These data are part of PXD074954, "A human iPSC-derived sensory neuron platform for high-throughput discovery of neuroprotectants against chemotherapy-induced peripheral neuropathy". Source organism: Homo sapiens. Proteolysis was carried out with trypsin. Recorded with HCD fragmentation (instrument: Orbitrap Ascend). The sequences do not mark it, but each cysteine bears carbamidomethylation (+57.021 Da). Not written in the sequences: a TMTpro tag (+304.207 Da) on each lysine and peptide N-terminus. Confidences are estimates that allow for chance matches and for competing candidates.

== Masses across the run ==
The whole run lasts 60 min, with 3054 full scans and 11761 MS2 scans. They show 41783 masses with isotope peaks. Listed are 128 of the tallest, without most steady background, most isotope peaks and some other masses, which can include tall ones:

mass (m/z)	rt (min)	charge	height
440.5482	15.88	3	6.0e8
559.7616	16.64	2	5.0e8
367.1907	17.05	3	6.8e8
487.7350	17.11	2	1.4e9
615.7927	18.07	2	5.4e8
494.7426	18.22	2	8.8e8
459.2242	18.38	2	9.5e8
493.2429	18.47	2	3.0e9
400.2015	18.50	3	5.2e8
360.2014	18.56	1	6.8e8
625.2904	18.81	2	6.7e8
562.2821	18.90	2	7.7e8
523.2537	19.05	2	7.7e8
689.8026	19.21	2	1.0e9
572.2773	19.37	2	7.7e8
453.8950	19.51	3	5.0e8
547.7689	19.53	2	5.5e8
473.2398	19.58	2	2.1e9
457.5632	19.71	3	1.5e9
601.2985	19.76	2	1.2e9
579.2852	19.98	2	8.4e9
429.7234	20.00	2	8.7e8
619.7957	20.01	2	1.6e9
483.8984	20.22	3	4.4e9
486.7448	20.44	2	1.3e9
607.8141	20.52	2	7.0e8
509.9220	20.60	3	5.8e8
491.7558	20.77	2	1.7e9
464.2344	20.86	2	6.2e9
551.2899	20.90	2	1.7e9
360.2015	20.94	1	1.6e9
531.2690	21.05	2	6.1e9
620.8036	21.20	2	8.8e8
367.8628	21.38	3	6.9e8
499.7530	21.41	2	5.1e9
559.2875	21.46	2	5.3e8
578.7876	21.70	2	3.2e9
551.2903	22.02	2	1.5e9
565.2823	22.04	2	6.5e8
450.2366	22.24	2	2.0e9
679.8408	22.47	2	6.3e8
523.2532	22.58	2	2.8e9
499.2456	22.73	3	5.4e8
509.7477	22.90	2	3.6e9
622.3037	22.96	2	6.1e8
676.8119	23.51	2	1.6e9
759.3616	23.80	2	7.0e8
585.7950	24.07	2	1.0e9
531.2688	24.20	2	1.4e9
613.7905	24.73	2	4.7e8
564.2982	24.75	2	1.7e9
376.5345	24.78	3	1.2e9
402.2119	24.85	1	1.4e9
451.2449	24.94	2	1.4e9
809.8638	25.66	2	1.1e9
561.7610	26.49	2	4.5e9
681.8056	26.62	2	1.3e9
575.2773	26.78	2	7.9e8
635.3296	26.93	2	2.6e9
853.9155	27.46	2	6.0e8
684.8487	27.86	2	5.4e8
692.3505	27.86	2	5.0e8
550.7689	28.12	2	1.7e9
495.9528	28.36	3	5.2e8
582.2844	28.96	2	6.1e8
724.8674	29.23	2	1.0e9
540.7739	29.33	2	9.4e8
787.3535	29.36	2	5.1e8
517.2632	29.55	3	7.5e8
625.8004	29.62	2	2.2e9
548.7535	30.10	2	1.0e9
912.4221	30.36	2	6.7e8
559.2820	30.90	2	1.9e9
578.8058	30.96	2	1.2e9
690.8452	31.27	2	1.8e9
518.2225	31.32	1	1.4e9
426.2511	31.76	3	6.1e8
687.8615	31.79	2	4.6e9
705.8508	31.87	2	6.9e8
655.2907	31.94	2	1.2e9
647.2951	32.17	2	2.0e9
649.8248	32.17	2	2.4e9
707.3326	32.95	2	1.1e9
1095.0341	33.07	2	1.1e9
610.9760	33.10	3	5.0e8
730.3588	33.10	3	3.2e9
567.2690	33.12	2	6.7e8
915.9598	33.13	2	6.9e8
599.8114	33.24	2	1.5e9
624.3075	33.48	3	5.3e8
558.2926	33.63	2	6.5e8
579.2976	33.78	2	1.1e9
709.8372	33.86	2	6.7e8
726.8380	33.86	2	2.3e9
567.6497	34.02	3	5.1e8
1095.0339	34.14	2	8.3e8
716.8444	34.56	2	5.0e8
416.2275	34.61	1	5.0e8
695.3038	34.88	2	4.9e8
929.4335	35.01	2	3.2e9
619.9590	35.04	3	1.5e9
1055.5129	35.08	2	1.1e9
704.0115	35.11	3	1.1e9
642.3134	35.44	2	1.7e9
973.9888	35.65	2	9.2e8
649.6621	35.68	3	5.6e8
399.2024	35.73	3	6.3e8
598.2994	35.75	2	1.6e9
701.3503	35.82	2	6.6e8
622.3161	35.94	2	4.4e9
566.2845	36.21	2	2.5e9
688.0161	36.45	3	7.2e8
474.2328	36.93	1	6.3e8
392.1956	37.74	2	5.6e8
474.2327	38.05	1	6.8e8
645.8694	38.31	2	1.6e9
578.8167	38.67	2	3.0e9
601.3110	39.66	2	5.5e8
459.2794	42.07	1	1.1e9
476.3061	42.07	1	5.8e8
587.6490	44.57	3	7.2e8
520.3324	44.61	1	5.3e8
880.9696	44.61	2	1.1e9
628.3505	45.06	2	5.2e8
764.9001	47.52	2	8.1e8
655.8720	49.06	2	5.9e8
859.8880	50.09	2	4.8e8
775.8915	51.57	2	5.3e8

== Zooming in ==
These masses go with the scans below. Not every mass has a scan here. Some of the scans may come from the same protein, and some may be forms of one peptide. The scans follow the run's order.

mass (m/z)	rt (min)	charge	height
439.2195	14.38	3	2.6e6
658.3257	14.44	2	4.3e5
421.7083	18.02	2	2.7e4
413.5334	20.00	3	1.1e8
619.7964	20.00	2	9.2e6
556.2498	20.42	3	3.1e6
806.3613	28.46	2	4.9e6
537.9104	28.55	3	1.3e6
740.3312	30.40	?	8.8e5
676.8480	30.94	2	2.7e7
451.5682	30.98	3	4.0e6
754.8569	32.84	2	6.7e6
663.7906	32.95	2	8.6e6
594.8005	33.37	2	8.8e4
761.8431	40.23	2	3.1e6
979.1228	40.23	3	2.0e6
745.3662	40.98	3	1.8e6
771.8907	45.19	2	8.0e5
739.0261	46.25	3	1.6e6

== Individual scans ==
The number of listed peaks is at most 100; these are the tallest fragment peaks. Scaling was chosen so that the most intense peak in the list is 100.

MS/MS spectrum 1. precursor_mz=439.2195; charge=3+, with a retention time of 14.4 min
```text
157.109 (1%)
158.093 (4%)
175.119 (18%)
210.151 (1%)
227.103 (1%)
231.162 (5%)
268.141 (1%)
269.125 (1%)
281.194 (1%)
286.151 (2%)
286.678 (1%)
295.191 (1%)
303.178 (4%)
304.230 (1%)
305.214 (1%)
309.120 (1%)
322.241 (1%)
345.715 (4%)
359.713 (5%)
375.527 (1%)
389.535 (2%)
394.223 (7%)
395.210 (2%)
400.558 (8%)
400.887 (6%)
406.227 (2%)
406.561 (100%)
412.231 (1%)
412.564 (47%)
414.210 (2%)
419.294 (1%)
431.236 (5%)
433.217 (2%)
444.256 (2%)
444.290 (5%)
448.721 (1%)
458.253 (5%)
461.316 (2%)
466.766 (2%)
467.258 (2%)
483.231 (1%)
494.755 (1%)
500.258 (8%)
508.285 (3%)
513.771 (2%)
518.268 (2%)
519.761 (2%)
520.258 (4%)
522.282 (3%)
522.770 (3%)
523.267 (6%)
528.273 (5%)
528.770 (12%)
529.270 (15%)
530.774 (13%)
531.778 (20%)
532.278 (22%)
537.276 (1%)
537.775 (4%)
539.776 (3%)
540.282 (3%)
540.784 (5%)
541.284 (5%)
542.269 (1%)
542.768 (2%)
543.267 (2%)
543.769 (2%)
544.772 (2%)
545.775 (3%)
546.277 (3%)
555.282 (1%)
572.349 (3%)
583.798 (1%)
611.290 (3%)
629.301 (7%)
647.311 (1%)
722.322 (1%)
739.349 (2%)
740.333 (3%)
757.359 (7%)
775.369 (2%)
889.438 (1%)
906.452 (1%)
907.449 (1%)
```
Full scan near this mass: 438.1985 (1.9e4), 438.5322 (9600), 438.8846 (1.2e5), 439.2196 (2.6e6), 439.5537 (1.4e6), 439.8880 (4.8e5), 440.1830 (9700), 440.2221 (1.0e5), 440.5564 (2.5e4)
Putative IDs:
1. RQES(ph)QQR - very high
Source protein: Serine/threonine-protein kinase 4 (STK4, Q13043)
Assigned peaks: y1 175.119, y2 303.178, y3 431.236, b1 461.316, b1++ 231.162, b2++ 295.191, b3++ 359.713, y1-H2O 157.109, y1-NH3 158.093, y2-NH3 286.151, y3-NH3 414.210, y4-H3PO4 500.258, y5-H3PO4 629.301, y6-H3PO4 757.359, b2-NH3 572.349, b2-NH3++ 286.678, b4-H3PO4++ 394.223, b5-H3PO4++ 458.253, b6-H3PO4++ 522.282, parent-H3PO4+++ 406.561, parent-H2O+++ 433.217, cleaved tag 305.214

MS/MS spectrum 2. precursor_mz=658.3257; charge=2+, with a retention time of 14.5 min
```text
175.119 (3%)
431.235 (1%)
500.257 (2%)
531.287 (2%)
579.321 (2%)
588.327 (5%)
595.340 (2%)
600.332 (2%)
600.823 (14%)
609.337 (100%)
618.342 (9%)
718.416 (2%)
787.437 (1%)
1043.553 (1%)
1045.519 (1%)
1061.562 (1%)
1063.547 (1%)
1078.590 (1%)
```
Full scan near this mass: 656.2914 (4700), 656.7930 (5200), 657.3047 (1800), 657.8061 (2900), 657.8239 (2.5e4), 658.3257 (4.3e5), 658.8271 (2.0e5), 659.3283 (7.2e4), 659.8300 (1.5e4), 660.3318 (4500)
Putative IDs:
1. RQES(ph)QQR - high
Source protein: Serine/threonine-protein kinase 4 (STK4, Q13043)
Assigned peaks: y1 175.119, y3 431.235, b3 718.416, y4-H3PO4 500.257, b4-H3PO4 787.437, b6-H3PO4 1043.553, parent-H3PO4++ 609.337

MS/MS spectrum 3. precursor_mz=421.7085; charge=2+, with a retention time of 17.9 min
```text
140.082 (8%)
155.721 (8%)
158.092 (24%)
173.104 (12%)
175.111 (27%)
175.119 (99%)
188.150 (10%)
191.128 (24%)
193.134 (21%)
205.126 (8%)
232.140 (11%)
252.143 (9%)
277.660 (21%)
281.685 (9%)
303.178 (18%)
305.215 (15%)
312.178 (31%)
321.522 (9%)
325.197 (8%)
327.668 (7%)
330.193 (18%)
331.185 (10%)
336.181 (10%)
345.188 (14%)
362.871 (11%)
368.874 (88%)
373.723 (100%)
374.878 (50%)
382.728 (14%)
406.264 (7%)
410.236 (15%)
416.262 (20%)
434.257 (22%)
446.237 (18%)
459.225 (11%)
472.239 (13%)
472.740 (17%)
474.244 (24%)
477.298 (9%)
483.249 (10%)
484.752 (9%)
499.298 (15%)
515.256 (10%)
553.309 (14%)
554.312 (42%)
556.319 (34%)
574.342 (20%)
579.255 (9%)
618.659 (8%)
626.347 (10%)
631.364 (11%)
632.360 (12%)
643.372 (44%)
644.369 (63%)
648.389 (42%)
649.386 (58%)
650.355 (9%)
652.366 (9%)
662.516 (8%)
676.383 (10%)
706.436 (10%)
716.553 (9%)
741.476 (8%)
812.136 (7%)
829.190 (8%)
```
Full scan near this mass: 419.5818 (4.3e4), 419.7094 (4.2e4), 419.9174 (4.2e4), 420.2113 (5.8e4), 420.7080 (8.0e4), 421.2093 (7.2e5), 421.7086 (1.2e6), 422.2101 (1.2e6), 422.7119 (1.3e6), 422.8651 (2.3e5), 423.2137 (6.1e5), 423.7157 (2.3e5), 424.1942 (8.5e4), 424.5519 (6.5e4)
Putative IDs: unidentified

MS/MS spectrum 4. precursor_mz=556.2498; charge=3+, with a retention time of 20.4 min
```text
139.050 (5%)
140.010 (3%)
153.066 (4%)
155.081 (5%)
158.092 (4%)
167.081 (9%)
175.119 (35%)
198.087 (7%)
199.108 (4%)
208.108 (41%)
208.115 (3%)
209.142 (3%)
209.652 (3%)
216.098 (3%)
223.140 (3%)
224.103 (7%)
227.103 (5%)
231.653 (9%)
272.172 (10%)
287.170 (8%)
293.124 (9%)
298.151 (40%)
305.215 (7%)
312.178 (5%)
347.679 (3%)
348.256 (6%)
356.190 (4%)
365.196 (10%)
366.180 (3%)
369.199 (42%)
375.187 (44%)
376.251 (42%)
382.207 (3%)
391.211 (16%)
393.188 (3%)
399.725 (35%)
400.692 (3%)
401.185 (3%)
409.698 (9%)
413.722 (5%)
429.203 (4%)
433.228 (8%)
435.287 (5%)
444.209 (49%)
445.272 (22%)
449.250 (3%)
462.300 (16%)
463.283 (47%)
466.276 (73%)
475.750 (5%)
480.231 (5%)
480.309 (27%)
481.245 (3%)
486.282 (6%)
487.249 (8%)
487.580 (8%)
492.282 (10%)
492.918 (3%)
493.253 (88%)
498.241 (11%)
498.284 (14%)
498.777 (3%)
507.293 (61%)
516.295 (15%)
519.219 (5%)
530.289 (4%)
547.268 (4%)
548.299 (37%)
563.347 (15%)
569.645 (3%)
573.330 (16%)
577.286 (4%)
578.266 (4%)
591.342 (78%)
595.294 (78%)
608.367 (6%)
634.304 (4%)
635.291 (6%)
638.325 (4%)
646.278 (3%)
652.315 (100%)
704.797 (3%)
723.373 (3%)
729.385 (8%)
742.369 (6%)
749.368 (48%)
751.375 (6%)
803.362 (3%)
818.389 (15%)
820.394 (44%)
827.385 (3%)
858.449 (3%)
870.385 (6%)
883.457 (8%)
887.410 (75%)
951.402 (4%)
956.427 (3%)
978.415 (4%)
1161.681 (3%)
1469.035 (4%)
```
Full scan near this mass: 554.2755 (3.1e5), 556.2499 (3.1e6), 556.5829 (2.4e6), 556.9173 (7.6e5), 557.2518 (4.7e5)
Putative IDs:
1. ASQCS(ph)PGPEGHR - very high
Source protein: BRD4-interacting chromatin-remodeling complex-associated protein-like (BICRAL, Q6AI39)
Assigned peaks: y1 175.119, y2 312.178, y3 369.199, y4 498.241, y5 595.294, y5++ 298.151, y6 652.315, y7 749.368, y7++ 375.187, b1 376.251, b2 463.283, b3 591.342, b4 751.375, y1-NH3 158.092, y4-H2O 480.231, y5-H2O 577.286, y5-NH3 578.266, y6-H2O 634.304, y6-NH3 635.291, y7-H2O++ 366.180, y8-H3PO4 818.389, y8-H3PO4++ 409.698, y9-H3PO4 978.415, b2-H2O 445.272, b3-H2O 573.330, b5-H3PO4 820.394, a1 348.256, a2 435.287, a3 563.347, a4 723.373, int. PG 155.081, int. SQ-H2O 198.087, int. PE-CO 199.108, int. SQ 216.098, int. PE 227.103, cleaved tag 305.215

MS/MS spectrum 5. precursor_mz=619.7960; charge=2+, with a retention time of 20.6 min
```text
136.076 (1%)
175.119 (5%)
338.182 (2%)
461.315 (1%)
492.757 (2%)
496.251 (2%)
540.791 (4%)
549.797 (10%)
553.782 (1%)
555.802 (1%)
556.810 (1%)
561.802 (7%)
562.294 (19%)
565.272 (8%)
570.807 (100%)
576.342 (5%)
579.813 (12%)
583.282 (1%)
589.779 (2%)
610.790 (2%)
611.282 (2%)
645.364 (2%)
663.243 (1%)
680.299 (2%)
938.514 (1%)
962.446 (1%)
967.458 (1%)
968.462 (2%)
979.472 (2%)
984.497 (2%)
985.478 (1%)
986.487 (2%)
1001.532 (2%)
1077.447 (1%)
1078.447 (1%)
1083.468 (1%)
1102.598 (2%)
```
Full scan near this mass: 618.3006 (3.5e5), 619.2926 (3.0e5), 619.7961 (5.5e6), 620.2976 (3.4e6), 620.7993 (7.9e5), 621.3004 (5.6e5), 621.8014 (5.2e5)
Putative IDs:
1. RDS(ph)ASYR - high
Source protein: Probable ATP-dependent RNA helicase DDX17 (DDX17, Q92841)
Assigned peaks: y1 175.119, y2 338.182, y4 496.251, y5 663.243, b1 461.315, b2 576.342, y5-H3PO4 565.272, y6-H3PO4 680.299, b3-H3PO4 645.364, parent-H3PO4++ 570.807, parent-H2O++ 610.790, parent-NH3++ 611.282, imm Y 136.076

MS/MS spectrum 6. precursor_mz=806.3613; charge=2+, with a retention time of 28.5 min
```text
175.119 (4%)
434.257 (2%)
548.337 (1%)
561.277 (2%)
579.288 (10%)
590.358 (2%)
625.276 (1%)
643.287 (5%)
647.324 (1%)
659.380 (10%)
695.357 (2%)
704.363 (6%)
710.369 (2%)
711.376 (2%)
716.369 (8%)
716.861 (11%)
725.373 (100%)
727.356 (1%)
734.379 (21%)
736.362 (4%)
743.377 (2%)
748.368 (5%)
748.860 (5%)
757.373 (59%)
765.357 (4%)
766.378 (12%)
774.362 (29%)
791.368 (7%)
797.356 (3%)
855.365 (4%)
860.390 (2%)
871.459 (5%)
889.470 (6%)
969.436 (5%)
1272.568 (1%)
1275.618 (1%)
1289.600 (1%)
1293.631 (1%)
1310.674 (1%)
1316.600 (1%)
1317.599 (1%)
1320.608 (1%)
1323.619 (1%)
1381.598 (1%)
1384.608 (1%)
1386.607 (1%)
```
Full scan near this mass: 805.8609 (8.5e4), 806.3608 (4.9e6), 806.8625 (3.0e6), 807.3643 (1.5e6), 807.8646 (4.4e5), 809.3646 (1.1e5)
Putative IDs:
1. ERS(ph)PDSFSM(ox)R - very high
Source protein: X-linked retinitis pigmentosa GTPase regulator (RPGR, Q92834)
Assigned peaks: y1 175.119, y5 643.287, y7 855.365, b1 434.257, b2 590.358, b5 969.436, y5-CH4SO 579.288, y5-H2O 625.276, y7-CH4SO 791.368, b3-H3PO4 659.380, b5-H3PO4 871.459, b8-H2O 1272.568, parent-H3PO4++ 757.373, parent-CH4SO++ 774.362, parent-H2O++ 797.356

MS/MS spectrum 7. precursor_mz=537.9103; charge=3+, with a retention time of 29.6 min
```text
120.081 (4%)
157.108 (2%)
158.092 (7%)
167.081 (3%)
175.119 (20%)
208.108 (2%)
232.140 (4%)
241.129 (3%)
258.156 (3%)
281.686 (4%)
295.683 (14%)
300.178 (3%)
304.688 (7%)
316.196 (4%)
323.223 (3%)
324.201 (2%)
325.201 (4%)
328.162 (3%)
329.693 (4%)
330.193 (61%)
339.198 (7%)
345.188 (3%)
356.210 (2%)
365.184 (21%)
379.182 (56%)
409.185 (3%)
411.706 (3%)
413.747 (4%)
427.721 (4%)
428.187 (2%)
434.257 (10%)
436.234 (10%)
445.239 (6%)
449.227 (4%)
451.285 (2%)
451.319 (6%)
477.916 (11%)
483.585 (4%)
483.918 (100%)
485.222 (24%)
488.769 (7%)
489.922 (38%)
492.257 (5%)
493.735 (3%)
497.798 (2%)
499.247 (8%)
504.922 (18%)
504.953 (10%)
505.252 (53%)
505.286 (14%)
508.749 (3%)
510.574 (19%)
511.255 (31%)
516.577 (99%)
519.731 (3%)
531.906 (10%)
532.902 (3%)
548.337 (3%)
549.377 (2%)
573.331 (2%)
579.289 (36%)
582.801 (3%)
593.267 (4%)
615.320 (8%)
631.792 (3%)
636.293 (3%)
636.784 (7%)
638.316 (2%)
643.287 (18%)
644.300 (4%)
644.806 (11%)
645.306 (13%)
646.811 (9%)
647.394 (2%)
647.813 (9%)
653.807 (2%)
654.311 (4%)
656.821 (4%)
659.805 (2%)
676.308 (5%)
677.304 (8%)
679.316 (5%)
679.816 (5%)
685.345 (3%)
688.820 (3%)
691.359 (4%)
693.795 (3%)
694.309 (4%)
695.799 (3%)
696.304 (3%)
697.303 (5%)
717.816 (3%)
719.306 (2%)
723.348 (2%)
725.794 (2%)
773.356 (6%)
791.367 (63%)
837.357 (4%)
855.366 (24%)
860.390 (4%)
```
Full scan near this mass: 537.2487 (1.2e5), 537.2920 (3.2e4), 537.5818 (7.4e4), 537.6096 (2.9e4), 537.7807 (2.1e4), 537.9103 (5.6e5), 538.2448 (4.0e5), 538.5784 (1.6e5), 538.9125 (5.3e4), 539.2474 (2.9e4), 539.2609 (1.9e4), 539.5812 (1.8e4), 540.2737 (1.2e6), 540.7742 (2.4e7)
The same neutral mass as scan 6, in a different charge state. Recurring here: scan 6's b1, y1, y5 and y7.
Putative IDs:
1. ERS(ph)PDSFSM(ox)R - very high
Source protein: X-linked retinitis pigmentosa GTPase regulator (RPGR, Q92834)
Assigned peaks: y1 175.119, y3 409.185, y5 643.287, y7 855.366, y7++ 428.187, b1 434.257, b2++ 295.683, b3++ 379.182, b5++ 485.222, b9++ 719.306, y1-H2O 157.108, y1-NH3 158.092, y2-CH4SO 258.156, y3-CH4SO 345.188, y4-CH4SO 492.257, y5-CH4SO 579.289, y7-CH4SO 791.367, y7-H2O 837.357, b2-NH3 573.331, b3-H3PO4++ 330.193, b5-H3PO4++ 436.234, b6-H2O++ 519.731, b7-H2O++ 593.267, b8-H2O++ 636.784, parent-H3PO4+++ 505.252, parent-CH4SO+++ 516.577, parent-H2O+++ 531.906, imm F 120.081

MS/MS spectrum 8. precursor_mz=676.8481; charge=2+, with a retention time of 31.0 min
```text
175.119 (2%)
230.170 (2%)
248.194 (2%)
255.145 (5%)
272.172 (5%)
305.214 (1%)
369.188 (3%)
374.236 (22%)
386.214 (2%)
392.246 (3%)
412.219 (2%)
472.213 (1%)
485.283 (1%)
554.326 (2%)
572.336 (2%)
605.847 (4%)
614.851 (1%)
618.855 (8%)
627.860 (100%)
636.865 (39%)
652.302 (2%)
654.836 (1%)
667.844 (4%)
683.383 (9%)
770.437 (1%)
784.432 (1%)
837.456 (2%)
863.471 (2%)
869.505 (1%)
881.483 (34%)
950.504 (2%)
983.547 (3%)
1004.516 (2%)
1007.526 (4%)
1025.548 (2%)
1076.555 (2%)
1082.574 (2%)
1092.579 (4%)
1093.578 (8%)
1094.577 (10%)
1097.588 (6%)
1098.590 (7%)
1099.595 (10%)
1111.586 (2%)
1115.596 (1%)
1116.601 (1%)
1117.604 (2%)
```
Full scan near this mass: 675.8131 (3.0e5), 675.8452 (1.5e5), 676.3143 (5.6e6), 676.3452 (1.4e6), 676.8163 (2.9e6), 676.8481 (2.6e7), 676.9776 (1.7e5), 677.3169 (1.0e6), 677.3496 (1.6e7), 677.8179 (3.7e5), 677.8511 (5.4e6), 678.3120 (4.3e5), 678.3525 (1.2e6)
Putative IDs:
1. S(ph)PTPTVNPR - very high
Source protein: HMG box transcription factor BBX (BBX, Q8WY36)
Assigned peaks: y1 175.119, y2 272.172, y3 386.214, y4 485.283, y6 683.383, y7 784.432, y8 881.483, b1 472.213, y2-NH3 255.145, y3-NH3 369.188, y8-H2O 863.471, b3-H3PO4 572.336, b3-H2O 652.302, b5-H3PO4 770.437, b6-H3PO4 869.505, b7-H3PO4 983.547, parent-H3PO4++ 627.860, parent-H2O++ 667.844, int. PTVN 412.219, cleaved tag 305.214

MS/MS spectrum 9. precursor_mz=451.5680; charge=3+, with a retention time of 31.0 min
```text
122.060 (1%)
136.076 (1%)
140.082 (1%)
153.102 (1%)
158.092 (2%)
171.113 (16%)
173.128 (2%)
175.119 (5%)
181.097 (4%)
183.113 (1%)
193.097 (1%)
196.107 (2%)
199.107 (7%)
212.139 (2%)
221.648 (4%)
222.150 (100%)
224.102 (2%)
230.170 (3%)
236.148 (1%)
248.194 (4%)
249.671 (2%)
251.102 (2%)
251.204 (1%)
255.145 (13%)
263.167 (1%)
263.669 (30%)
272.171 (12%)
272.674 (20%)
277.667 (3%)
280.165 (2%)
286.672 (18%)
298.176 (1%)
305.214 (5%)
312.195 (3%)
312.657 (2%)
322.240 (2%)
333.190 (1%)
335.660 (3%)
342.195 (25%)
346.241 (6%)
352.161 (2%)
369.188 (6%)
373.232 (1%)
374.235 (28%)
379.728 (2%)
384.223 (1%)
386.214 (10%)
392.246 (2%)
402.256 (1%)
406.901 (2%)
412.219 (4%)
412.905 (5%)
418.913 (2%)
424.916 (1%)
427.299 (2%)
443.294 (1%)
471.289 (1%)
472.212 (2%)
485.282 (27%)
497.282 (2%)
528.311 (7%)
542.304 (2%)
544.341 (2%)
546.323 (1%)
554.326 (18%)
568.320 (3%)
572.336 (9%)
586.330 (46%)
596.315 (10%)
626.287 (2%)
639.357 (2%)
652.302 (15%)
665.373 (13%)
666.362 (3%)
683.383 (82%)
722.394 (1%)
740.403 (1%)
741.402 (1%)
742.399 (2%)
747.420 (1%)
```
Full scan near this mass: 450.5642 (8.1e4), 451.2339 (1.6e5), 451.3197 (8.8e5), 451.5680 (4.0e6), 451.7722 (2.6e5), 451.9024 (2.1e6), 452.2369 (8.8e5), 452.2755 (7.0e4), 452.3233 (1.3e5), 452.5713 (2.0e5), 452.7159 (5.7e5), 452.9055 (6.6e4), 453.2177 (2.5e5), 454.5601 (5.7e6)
The same neutral mass as scan 8, at another charge and at about the same time. Shared peaks include scan 8's b1, y1, y2, y3, y4 and y6.
Putative IDs:
1. S(ph)PTPTVNPR - very high
Source protein: HMG box transcription factor BBX (BBX, Q8WY36)
Assigned peaks: y1 175.119, y2 272.171, y3 386.214, y4 485.282, y5 586.330, y6 683.383, y6++ 342.195, b1 472.212, y1-NH3 158.092, y2-NH3 255.145, y3-NH3 369.188, y5-H2O 568.320, y6-H2O 665.373, y6-NH3 666.362, y6-H2O++ 333.190, b2-H3PO4 471.289, b3-H3PO4 572.336, b3-H2O 652.302, parent-H3PO4+++ 418.913, int. PT-CO 171.113, int. PT-H2O 181.097, int. PT 199.107, int. PTV-H2O 280.165, int. PTV 298.176, int. PTVN 412.219, cleaved tag 305.214

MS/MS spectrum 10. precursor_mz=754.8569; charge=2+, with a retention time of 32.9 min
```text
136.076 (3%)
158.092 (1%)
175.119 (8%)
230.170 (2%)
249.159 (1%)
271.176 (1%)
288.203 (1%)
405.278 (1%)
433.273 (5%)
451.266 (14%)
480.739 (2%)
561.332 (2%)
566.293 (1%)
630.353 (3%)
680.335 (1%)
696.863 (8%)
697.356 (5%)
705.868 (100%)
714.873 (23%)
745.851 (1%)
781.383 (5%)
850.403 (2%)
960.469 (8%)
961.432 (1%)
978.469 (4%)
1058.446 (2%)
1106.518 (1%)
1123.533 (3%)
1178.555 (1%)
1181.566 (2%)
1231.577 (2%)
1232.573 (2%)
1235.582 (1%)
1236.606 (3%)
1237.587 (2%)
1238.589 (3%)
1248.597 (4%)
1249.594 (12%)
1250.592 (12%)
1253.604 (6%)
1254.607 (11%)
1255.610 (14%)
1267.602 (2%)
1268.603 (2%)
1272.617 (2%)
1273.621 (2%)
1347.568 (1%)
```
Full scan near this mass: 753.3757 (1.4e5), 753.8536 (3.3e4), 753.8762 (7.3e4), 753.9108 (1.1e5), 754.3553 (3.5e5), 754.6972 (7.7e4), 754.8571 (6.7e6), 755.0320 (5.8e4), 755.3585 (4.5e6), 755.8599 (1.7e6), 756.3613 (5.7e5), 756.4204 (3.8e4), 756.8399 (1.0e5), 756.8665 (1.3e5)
Putative IDs:
1. QQS(ph)TNDYIR - very high
Source protein: CKLF-like MARVEL transmembrane domain-containing protein 4 (CMTM4, Q8IZR5)
Assigned peaks: y1 175.119, y2 288.203, y3 451.266, y4 566.293, y5 680.335, y6 781.383, b1 433.273, b2 561.332, b6 1058.446, y1-NH3 158.092, y2-NH3 271.176, y7-H3PO4 850.403, y8-H3PO4 978.469, b3-H3PO4 630.353, b6-H3PO4 960.469, b7-H3PO4 1123.533, b8-H3PO4 1236.606, a1 405.278, parent-H3PO4++ 705.868, parent-H2O++ 745.851, imm Y 136.076

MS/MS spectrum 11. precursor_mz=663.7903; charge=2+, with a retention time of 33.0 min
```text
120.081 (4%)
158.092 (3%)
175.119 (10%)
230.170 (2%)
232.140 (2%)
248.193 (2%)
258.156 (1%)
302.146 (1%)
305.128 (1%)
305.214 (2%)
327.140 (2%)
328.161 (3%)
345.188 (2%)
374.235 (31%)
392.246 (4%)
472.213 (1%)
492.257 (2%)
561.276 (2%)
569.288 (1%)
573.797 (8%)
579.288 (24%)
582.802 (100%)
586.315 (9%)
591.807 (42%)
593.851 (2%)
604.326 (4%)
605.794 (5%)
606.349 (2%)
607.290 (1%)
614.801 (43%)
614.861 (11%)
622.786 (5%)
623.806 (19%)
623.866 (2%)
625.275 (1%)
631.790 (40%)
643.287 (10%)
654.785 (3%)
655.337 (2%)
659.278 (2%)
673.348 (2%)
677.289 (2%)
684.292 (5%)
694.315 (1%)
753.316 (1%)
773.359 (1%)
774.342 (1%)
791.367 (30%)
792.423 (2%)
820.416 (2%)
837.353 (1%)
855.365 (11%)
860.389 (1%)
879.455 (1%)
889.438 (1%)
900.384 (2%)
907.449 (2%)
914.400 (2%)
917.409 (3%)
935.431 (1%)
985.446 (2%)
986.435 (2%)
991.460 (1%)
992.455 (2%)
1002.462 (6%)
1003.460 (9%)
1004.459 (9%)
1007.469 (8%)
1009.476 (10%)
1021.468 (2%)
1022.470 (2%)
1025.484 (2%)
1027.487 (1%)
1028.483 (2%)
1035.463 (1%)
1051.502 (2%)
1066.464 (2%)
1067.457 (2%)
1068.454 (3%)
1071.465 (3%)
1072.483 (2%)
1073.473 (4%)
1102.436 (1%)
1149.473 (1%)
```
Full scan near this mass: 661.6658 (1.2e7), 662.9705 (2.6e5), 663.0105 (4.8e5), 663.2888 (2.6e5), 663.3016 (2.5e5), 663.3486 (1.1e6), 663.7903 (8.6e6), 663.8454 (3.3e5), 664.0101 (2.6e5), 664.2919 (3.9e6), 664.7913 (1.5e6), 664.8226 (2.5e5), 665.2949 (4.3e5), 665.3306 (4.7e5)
Against scan 6, the neutral mass is about 285.14 Da lighter. Shared peaks include scan 6's y1, y5 and y7. Moved by the same mass: scan 6's b5 to 684.292 (b3 here).
Putative IDs:
1. S(ph)PDSFSM(ox)R - very high
Source protein: X-linked retinitis pigmentosa GTPase regulator (RPGR, Q92834)
Assigned peaks: y1 175.119, y5 643.287, y7 855.365, b1 472.213, b3 684.292, y1-NH3 158.092, y2-CH4SO 258.156, y2-NH3 305.128, y3-CH4SO 345.188, y4-CH4SO 492.257, y5-CH4SO 579.288, y5-H2O 625.275, y6-CH4SO 694.315, y7-CH4SO 791.367, y7-H2O 837.353, b3-H3PO4 586.315, b4-H3PO4 673.348, b4-H2O 753.316, b5-H3PO4 820.416, b5-H2O 900.384, b6-H3PO4 907.449, parent-H3PO4++ 614.801, parent-CH4SO++ 631.790, parent-H2O++ 654.785, imm F 120.081, cleaved tag 305.214

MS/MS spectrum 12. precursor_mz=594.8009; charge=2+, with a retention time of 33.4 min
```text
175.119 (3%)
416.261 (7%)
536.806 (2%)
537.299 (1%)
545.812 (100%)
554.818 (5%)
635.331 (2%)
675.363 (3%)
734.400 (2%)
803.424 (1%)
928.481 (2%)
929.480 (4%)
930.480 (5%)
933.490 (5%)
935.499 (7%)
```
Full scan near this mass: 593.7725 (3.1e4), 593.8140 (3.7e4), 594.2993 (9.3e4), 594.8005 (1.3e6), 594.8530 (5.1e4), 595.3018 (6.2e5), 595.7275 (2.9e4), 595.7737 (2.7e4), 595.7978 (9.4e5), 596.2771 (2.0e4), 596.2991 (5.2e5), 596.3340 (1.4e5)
Putative IDs:
1. SENVLS(ph)R - high
Source protein: PH and SEC7 domain-containing protein 2 (PSD2, Q9BQI7)
Assigned peaks: y1 175.119, b3 635.331, b4 734.400, parent-H3PO4++ 545.812

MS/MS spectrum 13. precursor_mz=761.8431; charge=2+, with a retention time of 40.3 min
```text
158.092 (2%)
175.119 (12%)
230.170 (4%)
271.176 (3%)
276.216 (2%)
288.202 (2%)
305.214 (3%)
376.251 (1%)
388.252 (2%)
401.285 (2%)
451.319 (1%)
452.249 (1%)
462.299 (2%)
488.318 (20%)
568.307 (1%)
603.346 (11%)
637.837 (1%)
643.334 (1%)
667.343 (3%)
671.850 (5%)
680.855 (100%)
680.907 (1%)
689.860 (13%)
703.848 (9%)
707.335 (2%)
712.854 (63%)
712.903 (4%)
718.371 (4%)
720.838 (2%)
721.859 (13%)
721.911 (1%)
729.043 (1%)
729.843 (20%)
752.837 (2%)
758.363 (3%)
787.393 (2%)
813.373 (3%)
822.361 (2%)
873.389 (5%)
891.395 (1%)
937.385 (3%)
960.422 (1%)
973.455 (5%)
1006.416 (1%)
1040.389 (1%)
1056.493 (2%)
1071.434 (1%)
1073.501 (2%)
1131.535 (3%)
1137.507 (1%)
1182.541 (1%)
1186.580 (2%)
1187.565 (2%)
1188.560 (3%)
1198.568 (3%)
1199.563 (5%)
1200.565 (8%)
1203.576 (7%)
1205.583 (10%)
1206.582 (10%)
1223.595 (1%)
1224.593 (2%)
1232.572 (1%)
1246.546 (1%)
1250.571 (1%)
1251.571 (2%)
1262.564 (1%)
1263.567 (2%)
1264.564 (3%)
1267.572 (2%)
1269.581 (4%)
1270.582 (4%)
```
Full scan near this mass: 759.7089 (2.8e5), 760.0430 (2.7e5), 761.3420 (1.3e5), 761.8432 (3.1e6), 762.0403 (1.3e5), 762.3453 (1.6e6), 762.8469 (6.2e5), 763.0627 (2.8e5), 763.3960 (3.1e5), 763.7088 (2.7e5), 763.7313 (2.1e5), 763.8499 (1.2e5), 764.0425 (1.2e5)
Putative IDs:
1. M(ox)GES(ph)DDSILR - very high
Source protein: Small ribosomal subunit protein eS21 (RPS21, P63220)
Assigned peaks: y1 175.119, y2 288.202, y3 401.285, y4 488.318, y5 603.346, y6 718.371, y9 1071.434, b1 452.249, y1-NH3 158.092, y2-NH3 271.176, y7-H3PO4 787.393, y9-H3PO4 973.455, b4-H3PO4 707.335, b5-H3PO4 822.361, b6-H3PO4 937.385, b8-H3PO4 1137.507, parent-H3PO4++ 712.854, parent-CH4SO++ 729.843, parent-H2O++ 752.837, cleaved tag 305.214

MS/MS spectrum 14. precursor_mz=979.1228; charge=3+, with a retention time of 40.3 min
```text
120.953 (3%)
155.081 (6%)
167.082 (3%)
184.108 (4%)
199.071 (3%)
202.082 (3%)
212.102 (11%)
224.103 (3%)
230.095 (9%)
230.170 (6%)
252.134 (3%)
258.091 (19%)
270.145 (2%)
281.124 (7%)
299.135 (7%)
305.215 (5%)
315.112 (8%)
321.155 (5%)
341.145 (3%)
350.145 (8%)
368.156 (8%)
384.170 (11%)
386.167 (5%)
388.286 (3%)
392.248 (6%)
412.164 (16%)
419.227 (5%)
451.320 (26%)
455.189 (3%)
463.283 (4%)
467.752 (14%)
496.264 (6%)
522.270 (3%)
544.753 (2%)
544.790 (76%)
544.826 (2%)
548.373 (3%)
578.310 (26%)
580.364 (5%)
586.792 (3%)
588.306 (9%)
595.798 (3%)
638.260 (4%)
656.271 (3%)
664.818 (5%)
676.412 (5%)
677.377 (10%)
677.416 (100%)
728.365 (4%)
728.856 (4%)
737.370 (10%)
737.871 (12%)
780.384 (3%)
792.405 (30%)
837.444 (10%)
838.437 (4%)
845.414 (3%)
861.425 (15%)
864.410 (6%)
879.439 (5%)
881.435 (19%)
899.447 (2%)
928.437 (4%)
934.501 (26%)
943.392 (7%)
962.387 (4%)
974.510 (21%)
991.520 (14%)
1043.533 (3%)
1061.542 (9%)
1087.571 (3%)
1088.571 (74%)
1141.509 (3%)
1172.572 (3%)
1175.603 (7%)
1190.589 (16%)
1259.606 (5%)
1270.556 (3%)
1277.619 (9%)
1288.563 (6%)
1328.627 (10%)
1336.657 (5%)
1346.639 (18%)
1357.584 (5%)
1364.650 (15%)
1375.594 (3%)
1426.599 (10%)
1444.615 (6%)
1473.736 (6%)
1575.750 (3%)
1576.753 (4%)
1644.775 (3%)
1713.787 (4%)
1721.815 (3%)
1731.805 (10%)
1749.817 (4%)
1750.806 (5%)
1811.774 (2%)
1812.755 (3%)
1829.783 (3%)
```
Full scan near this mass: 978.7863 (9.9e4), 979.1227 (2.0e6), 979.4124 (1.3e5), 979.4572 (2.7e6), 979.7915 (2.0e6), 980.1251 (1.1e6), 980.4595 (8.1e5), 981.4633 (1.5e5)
Putative IDs:
1. SADVDSLS(ph)ESSPNSSPGPCPEK - low
2. SADVDS(ph)LSESSPNSSPGPCPEK - low
Source protein: Adropin (ENHO, Q6UWT2)
Assigned peaks for the first candidate: y1 451.320, y2 580.364, y3 677.416, y4 837.444, y4++ 419.227, y5 934.501, y5++ 467.752, y6 991.520, y6++ 496.264, y7 1088.571, y7++ 544.790, y8 1175.603, y8++ 588.306, y11 1473.736, y11++ 737.370, b1 392.248, b2 463.283, b3 578.310, b4 677.377, b5 792.405, b6 879.439, b9 1288.563, b10 1375.594, y11-H2O++ 728.365, y11-NH3++ 728.856, b6-H2O 861.425, b7-H2O 974.510, b8-H3PO4 1061.542, b8-H2O 1141.509, b9-H3PO4 1190.589, b9-H2O 1270.556, b10-H3PO4 1277.619, b10-H2O 1357.584, b11-H3PO4 1364.650, b11-H2O 1444.615, b13-H3PO4 1575.750, b15-H3PO4 1749.817, b15-H2O 1829.783, int. PG 155.081, int. PN-CO 184.108, int. NS 202.082, int. PN 212.102, int. PC-CO 230.095, int. PGP 252.134, int. PC 258.091, int. SPN-H2O 281.124, int. SPN 299.135, int. GPC 315.112, int. SSPN 386.167, int. PGPC 412.164, int. PGPCPE 638.260, cleaved tag 305.215, y11++ iso1 737.871, b13-H3PO4 iso1 1576.753, b15-H3PO4 iso1 1750.806

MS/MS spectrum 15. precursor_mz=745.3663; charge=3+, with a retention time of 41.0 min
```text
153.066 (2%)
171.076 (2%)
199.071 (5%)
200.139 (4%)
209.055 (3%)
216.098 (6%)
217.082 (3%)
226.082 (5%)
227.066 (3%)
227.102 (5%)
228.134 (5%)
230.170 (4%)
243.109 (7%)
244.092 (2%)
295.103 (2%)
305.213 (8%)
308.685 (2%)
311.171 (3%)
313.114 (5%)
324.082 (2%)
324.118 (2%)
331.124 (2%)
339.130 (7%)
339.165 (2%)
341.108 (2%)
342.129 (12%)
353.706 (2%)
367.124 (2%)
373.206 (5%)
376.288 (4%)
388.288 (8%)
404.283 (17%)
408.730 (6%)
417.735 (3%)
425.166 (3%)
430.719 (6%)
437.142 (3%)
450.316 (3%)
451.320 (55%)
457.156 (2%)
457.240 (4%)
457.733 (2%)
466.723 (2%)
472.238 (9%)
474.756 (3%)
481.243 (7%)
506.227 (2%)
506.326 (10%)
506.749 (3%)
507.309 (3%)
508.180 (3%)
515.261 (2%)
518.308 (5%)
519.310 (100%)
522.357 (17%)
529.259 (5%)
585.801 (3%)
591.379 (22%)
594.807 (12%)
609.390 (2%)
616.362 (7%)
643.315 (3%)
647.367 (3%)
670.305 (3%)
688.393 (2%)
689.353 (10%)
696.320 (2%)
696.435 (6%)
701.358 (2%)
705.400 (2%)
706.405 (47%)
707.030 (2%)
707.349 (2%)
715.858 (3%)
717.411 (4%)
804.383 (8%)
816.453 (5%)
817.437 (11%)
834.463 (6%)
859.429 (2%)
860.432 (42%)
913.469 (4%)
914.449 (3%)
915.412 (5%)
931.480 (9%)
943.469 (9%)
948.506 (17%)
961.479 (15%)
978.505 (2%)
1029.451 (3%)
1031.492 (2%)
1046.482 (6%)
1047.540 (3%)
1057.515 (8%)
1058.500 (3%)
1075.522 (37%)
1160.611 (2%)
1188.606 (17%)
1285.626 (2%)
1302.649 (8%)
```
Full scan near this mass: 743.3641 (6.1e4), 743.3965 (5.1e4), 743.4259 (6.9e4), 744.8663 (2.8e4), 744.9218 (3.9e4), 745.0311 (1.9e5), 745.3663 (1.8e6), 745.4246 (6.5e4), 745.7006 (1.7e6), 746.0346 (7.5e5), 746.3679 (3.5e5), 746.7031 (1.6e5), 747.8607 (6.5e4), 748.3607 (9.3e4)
Putative IDs:
1. VDPEDTNLNQDS(ph)AK - very high
Source protein: DnaJ homolog subfamily C member 21 (DNAJC21, Q5F1R6)
Assigned peaks: y1 451.320, y2 522.357, y3 689.353, y4 804.383, y5++ 466.723, y6 1046.482, b1 404.283, b2 519.310, b3 616.362, b5 860.432, b6 961.479, b7 1075.522, b8 1188.606, b9 1302.649, y3-H3PO4 591.379, y4-H3PO4 706.405, y4-H3PO4++ 353.706, y5-H3PO4 834.463, y5-NH3 915.412, y5-H3PO4++ 417.735, y6-H3PO4 948.506, y6-NH3 1029.451, y6-H3PO4++ 474.756, b6-H2O 943.469, b7-H2O 1057.515, b7-NH3 1058.500, b9-NH3 1285.626, a1 376.288, a8 1160.611, int. DT-H2O 199.071, int. NL-CO 200.139, int. TN 216.098, int. DT 217.082, int. PE 227.102, int. NL 228.134, int. NQ 243.109, int. QD 244.092, int. DTN-H2O 313.114, int. DPE-H2O 324.118, int. DTN 331.124, int. DPE 342.129, int. DPED 457.156, int. PEDTNL 670.305, cleaved tag 305.213

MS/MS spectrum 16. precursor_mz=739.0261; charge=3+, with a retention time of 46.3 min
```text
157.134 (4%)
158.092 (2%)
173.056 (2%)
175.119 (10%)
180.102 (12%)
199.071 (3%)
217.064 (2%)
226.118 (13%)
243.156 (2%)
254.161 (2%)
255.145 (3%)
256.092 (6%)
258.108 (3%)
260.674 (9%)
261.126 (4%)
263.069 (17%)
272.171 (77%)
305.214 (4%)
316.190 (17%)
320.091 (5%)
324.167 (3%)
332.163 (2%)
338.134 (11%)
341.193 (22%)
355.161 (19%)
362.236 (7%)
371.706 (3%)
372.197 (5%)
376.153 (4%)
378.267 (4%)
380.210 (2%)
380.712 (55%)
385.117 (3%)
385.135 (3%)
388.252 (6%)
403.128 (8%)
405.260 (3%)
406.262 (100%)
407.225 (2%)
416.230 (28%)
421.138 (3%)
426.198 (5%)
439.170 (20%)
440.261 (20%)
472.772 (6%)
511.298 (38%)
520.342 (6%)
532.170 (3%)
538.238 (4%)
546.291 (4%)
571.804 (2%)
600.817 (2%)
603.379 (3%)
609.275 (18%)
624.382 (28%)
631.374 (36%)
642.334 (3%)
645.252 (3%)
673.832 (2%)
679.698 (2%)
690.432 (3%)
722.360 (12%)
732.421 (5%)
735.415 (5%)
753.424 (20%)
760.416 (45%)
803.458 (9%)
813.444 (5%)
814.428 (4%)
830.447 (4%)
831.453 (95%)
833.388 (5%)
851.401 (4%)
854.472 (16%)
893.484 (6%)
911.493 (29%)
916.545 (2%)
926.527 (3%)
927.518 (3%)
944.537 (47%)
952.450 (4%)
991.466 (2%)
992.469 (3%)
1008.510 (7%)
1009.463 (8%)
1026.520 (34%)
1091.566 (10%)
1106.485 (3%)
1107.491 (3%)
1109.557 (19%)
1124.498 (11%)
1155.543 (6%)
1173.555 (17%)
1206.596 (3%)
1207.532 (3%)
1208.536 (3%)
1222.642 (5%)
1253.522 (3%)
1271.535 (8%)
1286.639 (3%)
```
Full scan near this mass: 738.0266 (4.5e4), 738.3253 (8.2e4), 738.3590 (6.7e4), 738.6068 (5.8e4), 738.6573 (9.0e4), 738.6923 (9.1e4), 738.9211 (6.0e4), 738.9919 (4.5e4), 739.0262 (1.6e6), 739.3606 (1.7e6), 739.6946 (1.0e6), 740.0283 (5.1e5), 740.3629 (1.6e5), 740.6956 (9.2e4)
Putative IDs:
1. TPQEAIM(ox)DGTEIAVS(ph)PR - very high
Source protein: E3 ubiquitin-protein ligase RING1 (RING1, Q06587)
Assigned peaks: y1 175.119, y2 272.171, y3 439.170, y4 538.238, y5 609.275, y6 722.360, y7 851.401, y8 952.450, y9 1009.463, y10 1124.498, y11 1271.535, b1 406.262, b3 631.374, b4 760.416, b5 831.453, b6 944.537, b7 1091.566, b8 1206.596, y1-NH3 158.092, y2-H2O 254.161, y2-NH3 255.145, y3-H3PO4 341.193, y4-H3PO4 440.261, y5-H3PO4 511.298, y6-H3PO4 624.382, y7-H3PO4 753.424, y7-H2O 833.388, y8-H3PO4 854.472, y9-H3PO4 911.493, y9-H2O 991.466, y10-H3PO4 1026.520, y10-H2O 1106.485, y11-H3PO4 1173.555, y11-CH4SO 1207.532, y11-H2O 1253.522, y12-H3PO4 1286.639, b5-H2O 813.444, b5-NH3 814.428, b6-H2O 926.527, b6-NH3 927.518, a1 378.267, a3 603.379, a4 732.421, a5 803.458, a6 916.545, int. DG 173.056, int. PQ 226.118, int. QE 258.108, int. IM(ox) 261.126, int. M(ox)D 263.069, int. M(ox)DG 320.091, int. AIM(ox) 332.163, int. PQE 355.161, int. IM(ox)D 376.153, int. M(ox)DGT 421.138, int. PQEA 426.198, cleaved tag 305.214, y9-H2O iso1 992.469, y10-H2O iso1 1107.491, y11-CH4SO iso1 1208.536

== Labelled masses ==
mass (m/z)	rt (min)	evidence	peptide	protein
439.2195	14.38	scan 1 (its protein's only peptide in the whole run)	RQES(ph)QQR	STK4 (rests on one peptide)
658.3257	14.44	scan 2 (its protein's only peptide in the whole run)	RQES(ph)QQR	STK4 (rests on one peptide)
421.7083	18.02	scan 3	unlabelled	-
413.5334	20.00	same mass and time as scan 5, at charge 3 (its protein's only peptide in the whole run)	RDS(ph)ASYR	DDX17 (rests on one peptide)
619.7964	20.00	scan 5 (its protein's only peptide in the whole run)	RDS(ph)ASYR	DDX17 (rests on one peptide)
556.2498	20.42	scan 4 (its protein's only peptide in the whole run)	ASQCS(ph)PGPEGHR	BICRAL (rests on one peptide)
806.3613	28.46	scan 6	ERS(ph)PDSFSM(ox)R	RPGR
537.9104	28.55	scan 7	ERS(ph)PDSFSM(ox)R	RPGR
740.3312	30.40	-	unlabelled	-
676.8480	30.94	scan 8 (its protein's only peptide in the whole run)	S(ph)PTPTVNPR	BBX (rests on one peptide)
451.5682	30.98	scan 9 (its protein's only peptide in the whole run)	S(ph)PTPTVNPR	BBX (rests on one peptide)
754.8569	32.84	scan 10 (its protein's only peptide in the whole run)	QQS(ph)TNDYIR	CMTM4 (rests on one peptide)
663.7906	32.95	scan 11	S(ph)PDSFSM(ox)R	RPGR
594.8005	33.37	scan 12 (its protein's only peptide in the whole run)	SENVLS(ph)R	PSD2 (rests on one peptide)
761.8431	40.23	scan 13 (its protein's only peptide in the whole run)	M(ox)GES(ph)DDSILR	RPS21 (rests on one peptide)
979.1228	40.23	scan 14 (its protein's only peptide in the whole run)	SADVDSLS(ph)ESSPNSSPGPCPEK (site uncertain)	ENHO (rests on one peptide)
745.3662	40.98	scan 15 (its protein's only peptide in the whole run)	VDPEDTNLNQDS(ph)AK	DNAJC21 (rests on one peptide)
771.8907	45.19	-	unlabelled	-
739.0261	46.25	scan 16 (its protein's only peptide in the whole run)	TPQEAIM(ox)DGTEIAVS(ph)PR	RING1 (rests on one peptide)

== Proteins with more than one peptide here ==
- Scans 6, 7 and 11: 2 peptides of X-linked retinitis pigmentosa GTPase regulator (RPGR, Q92834). These scans cover residues 416-425 of its 1020 residues.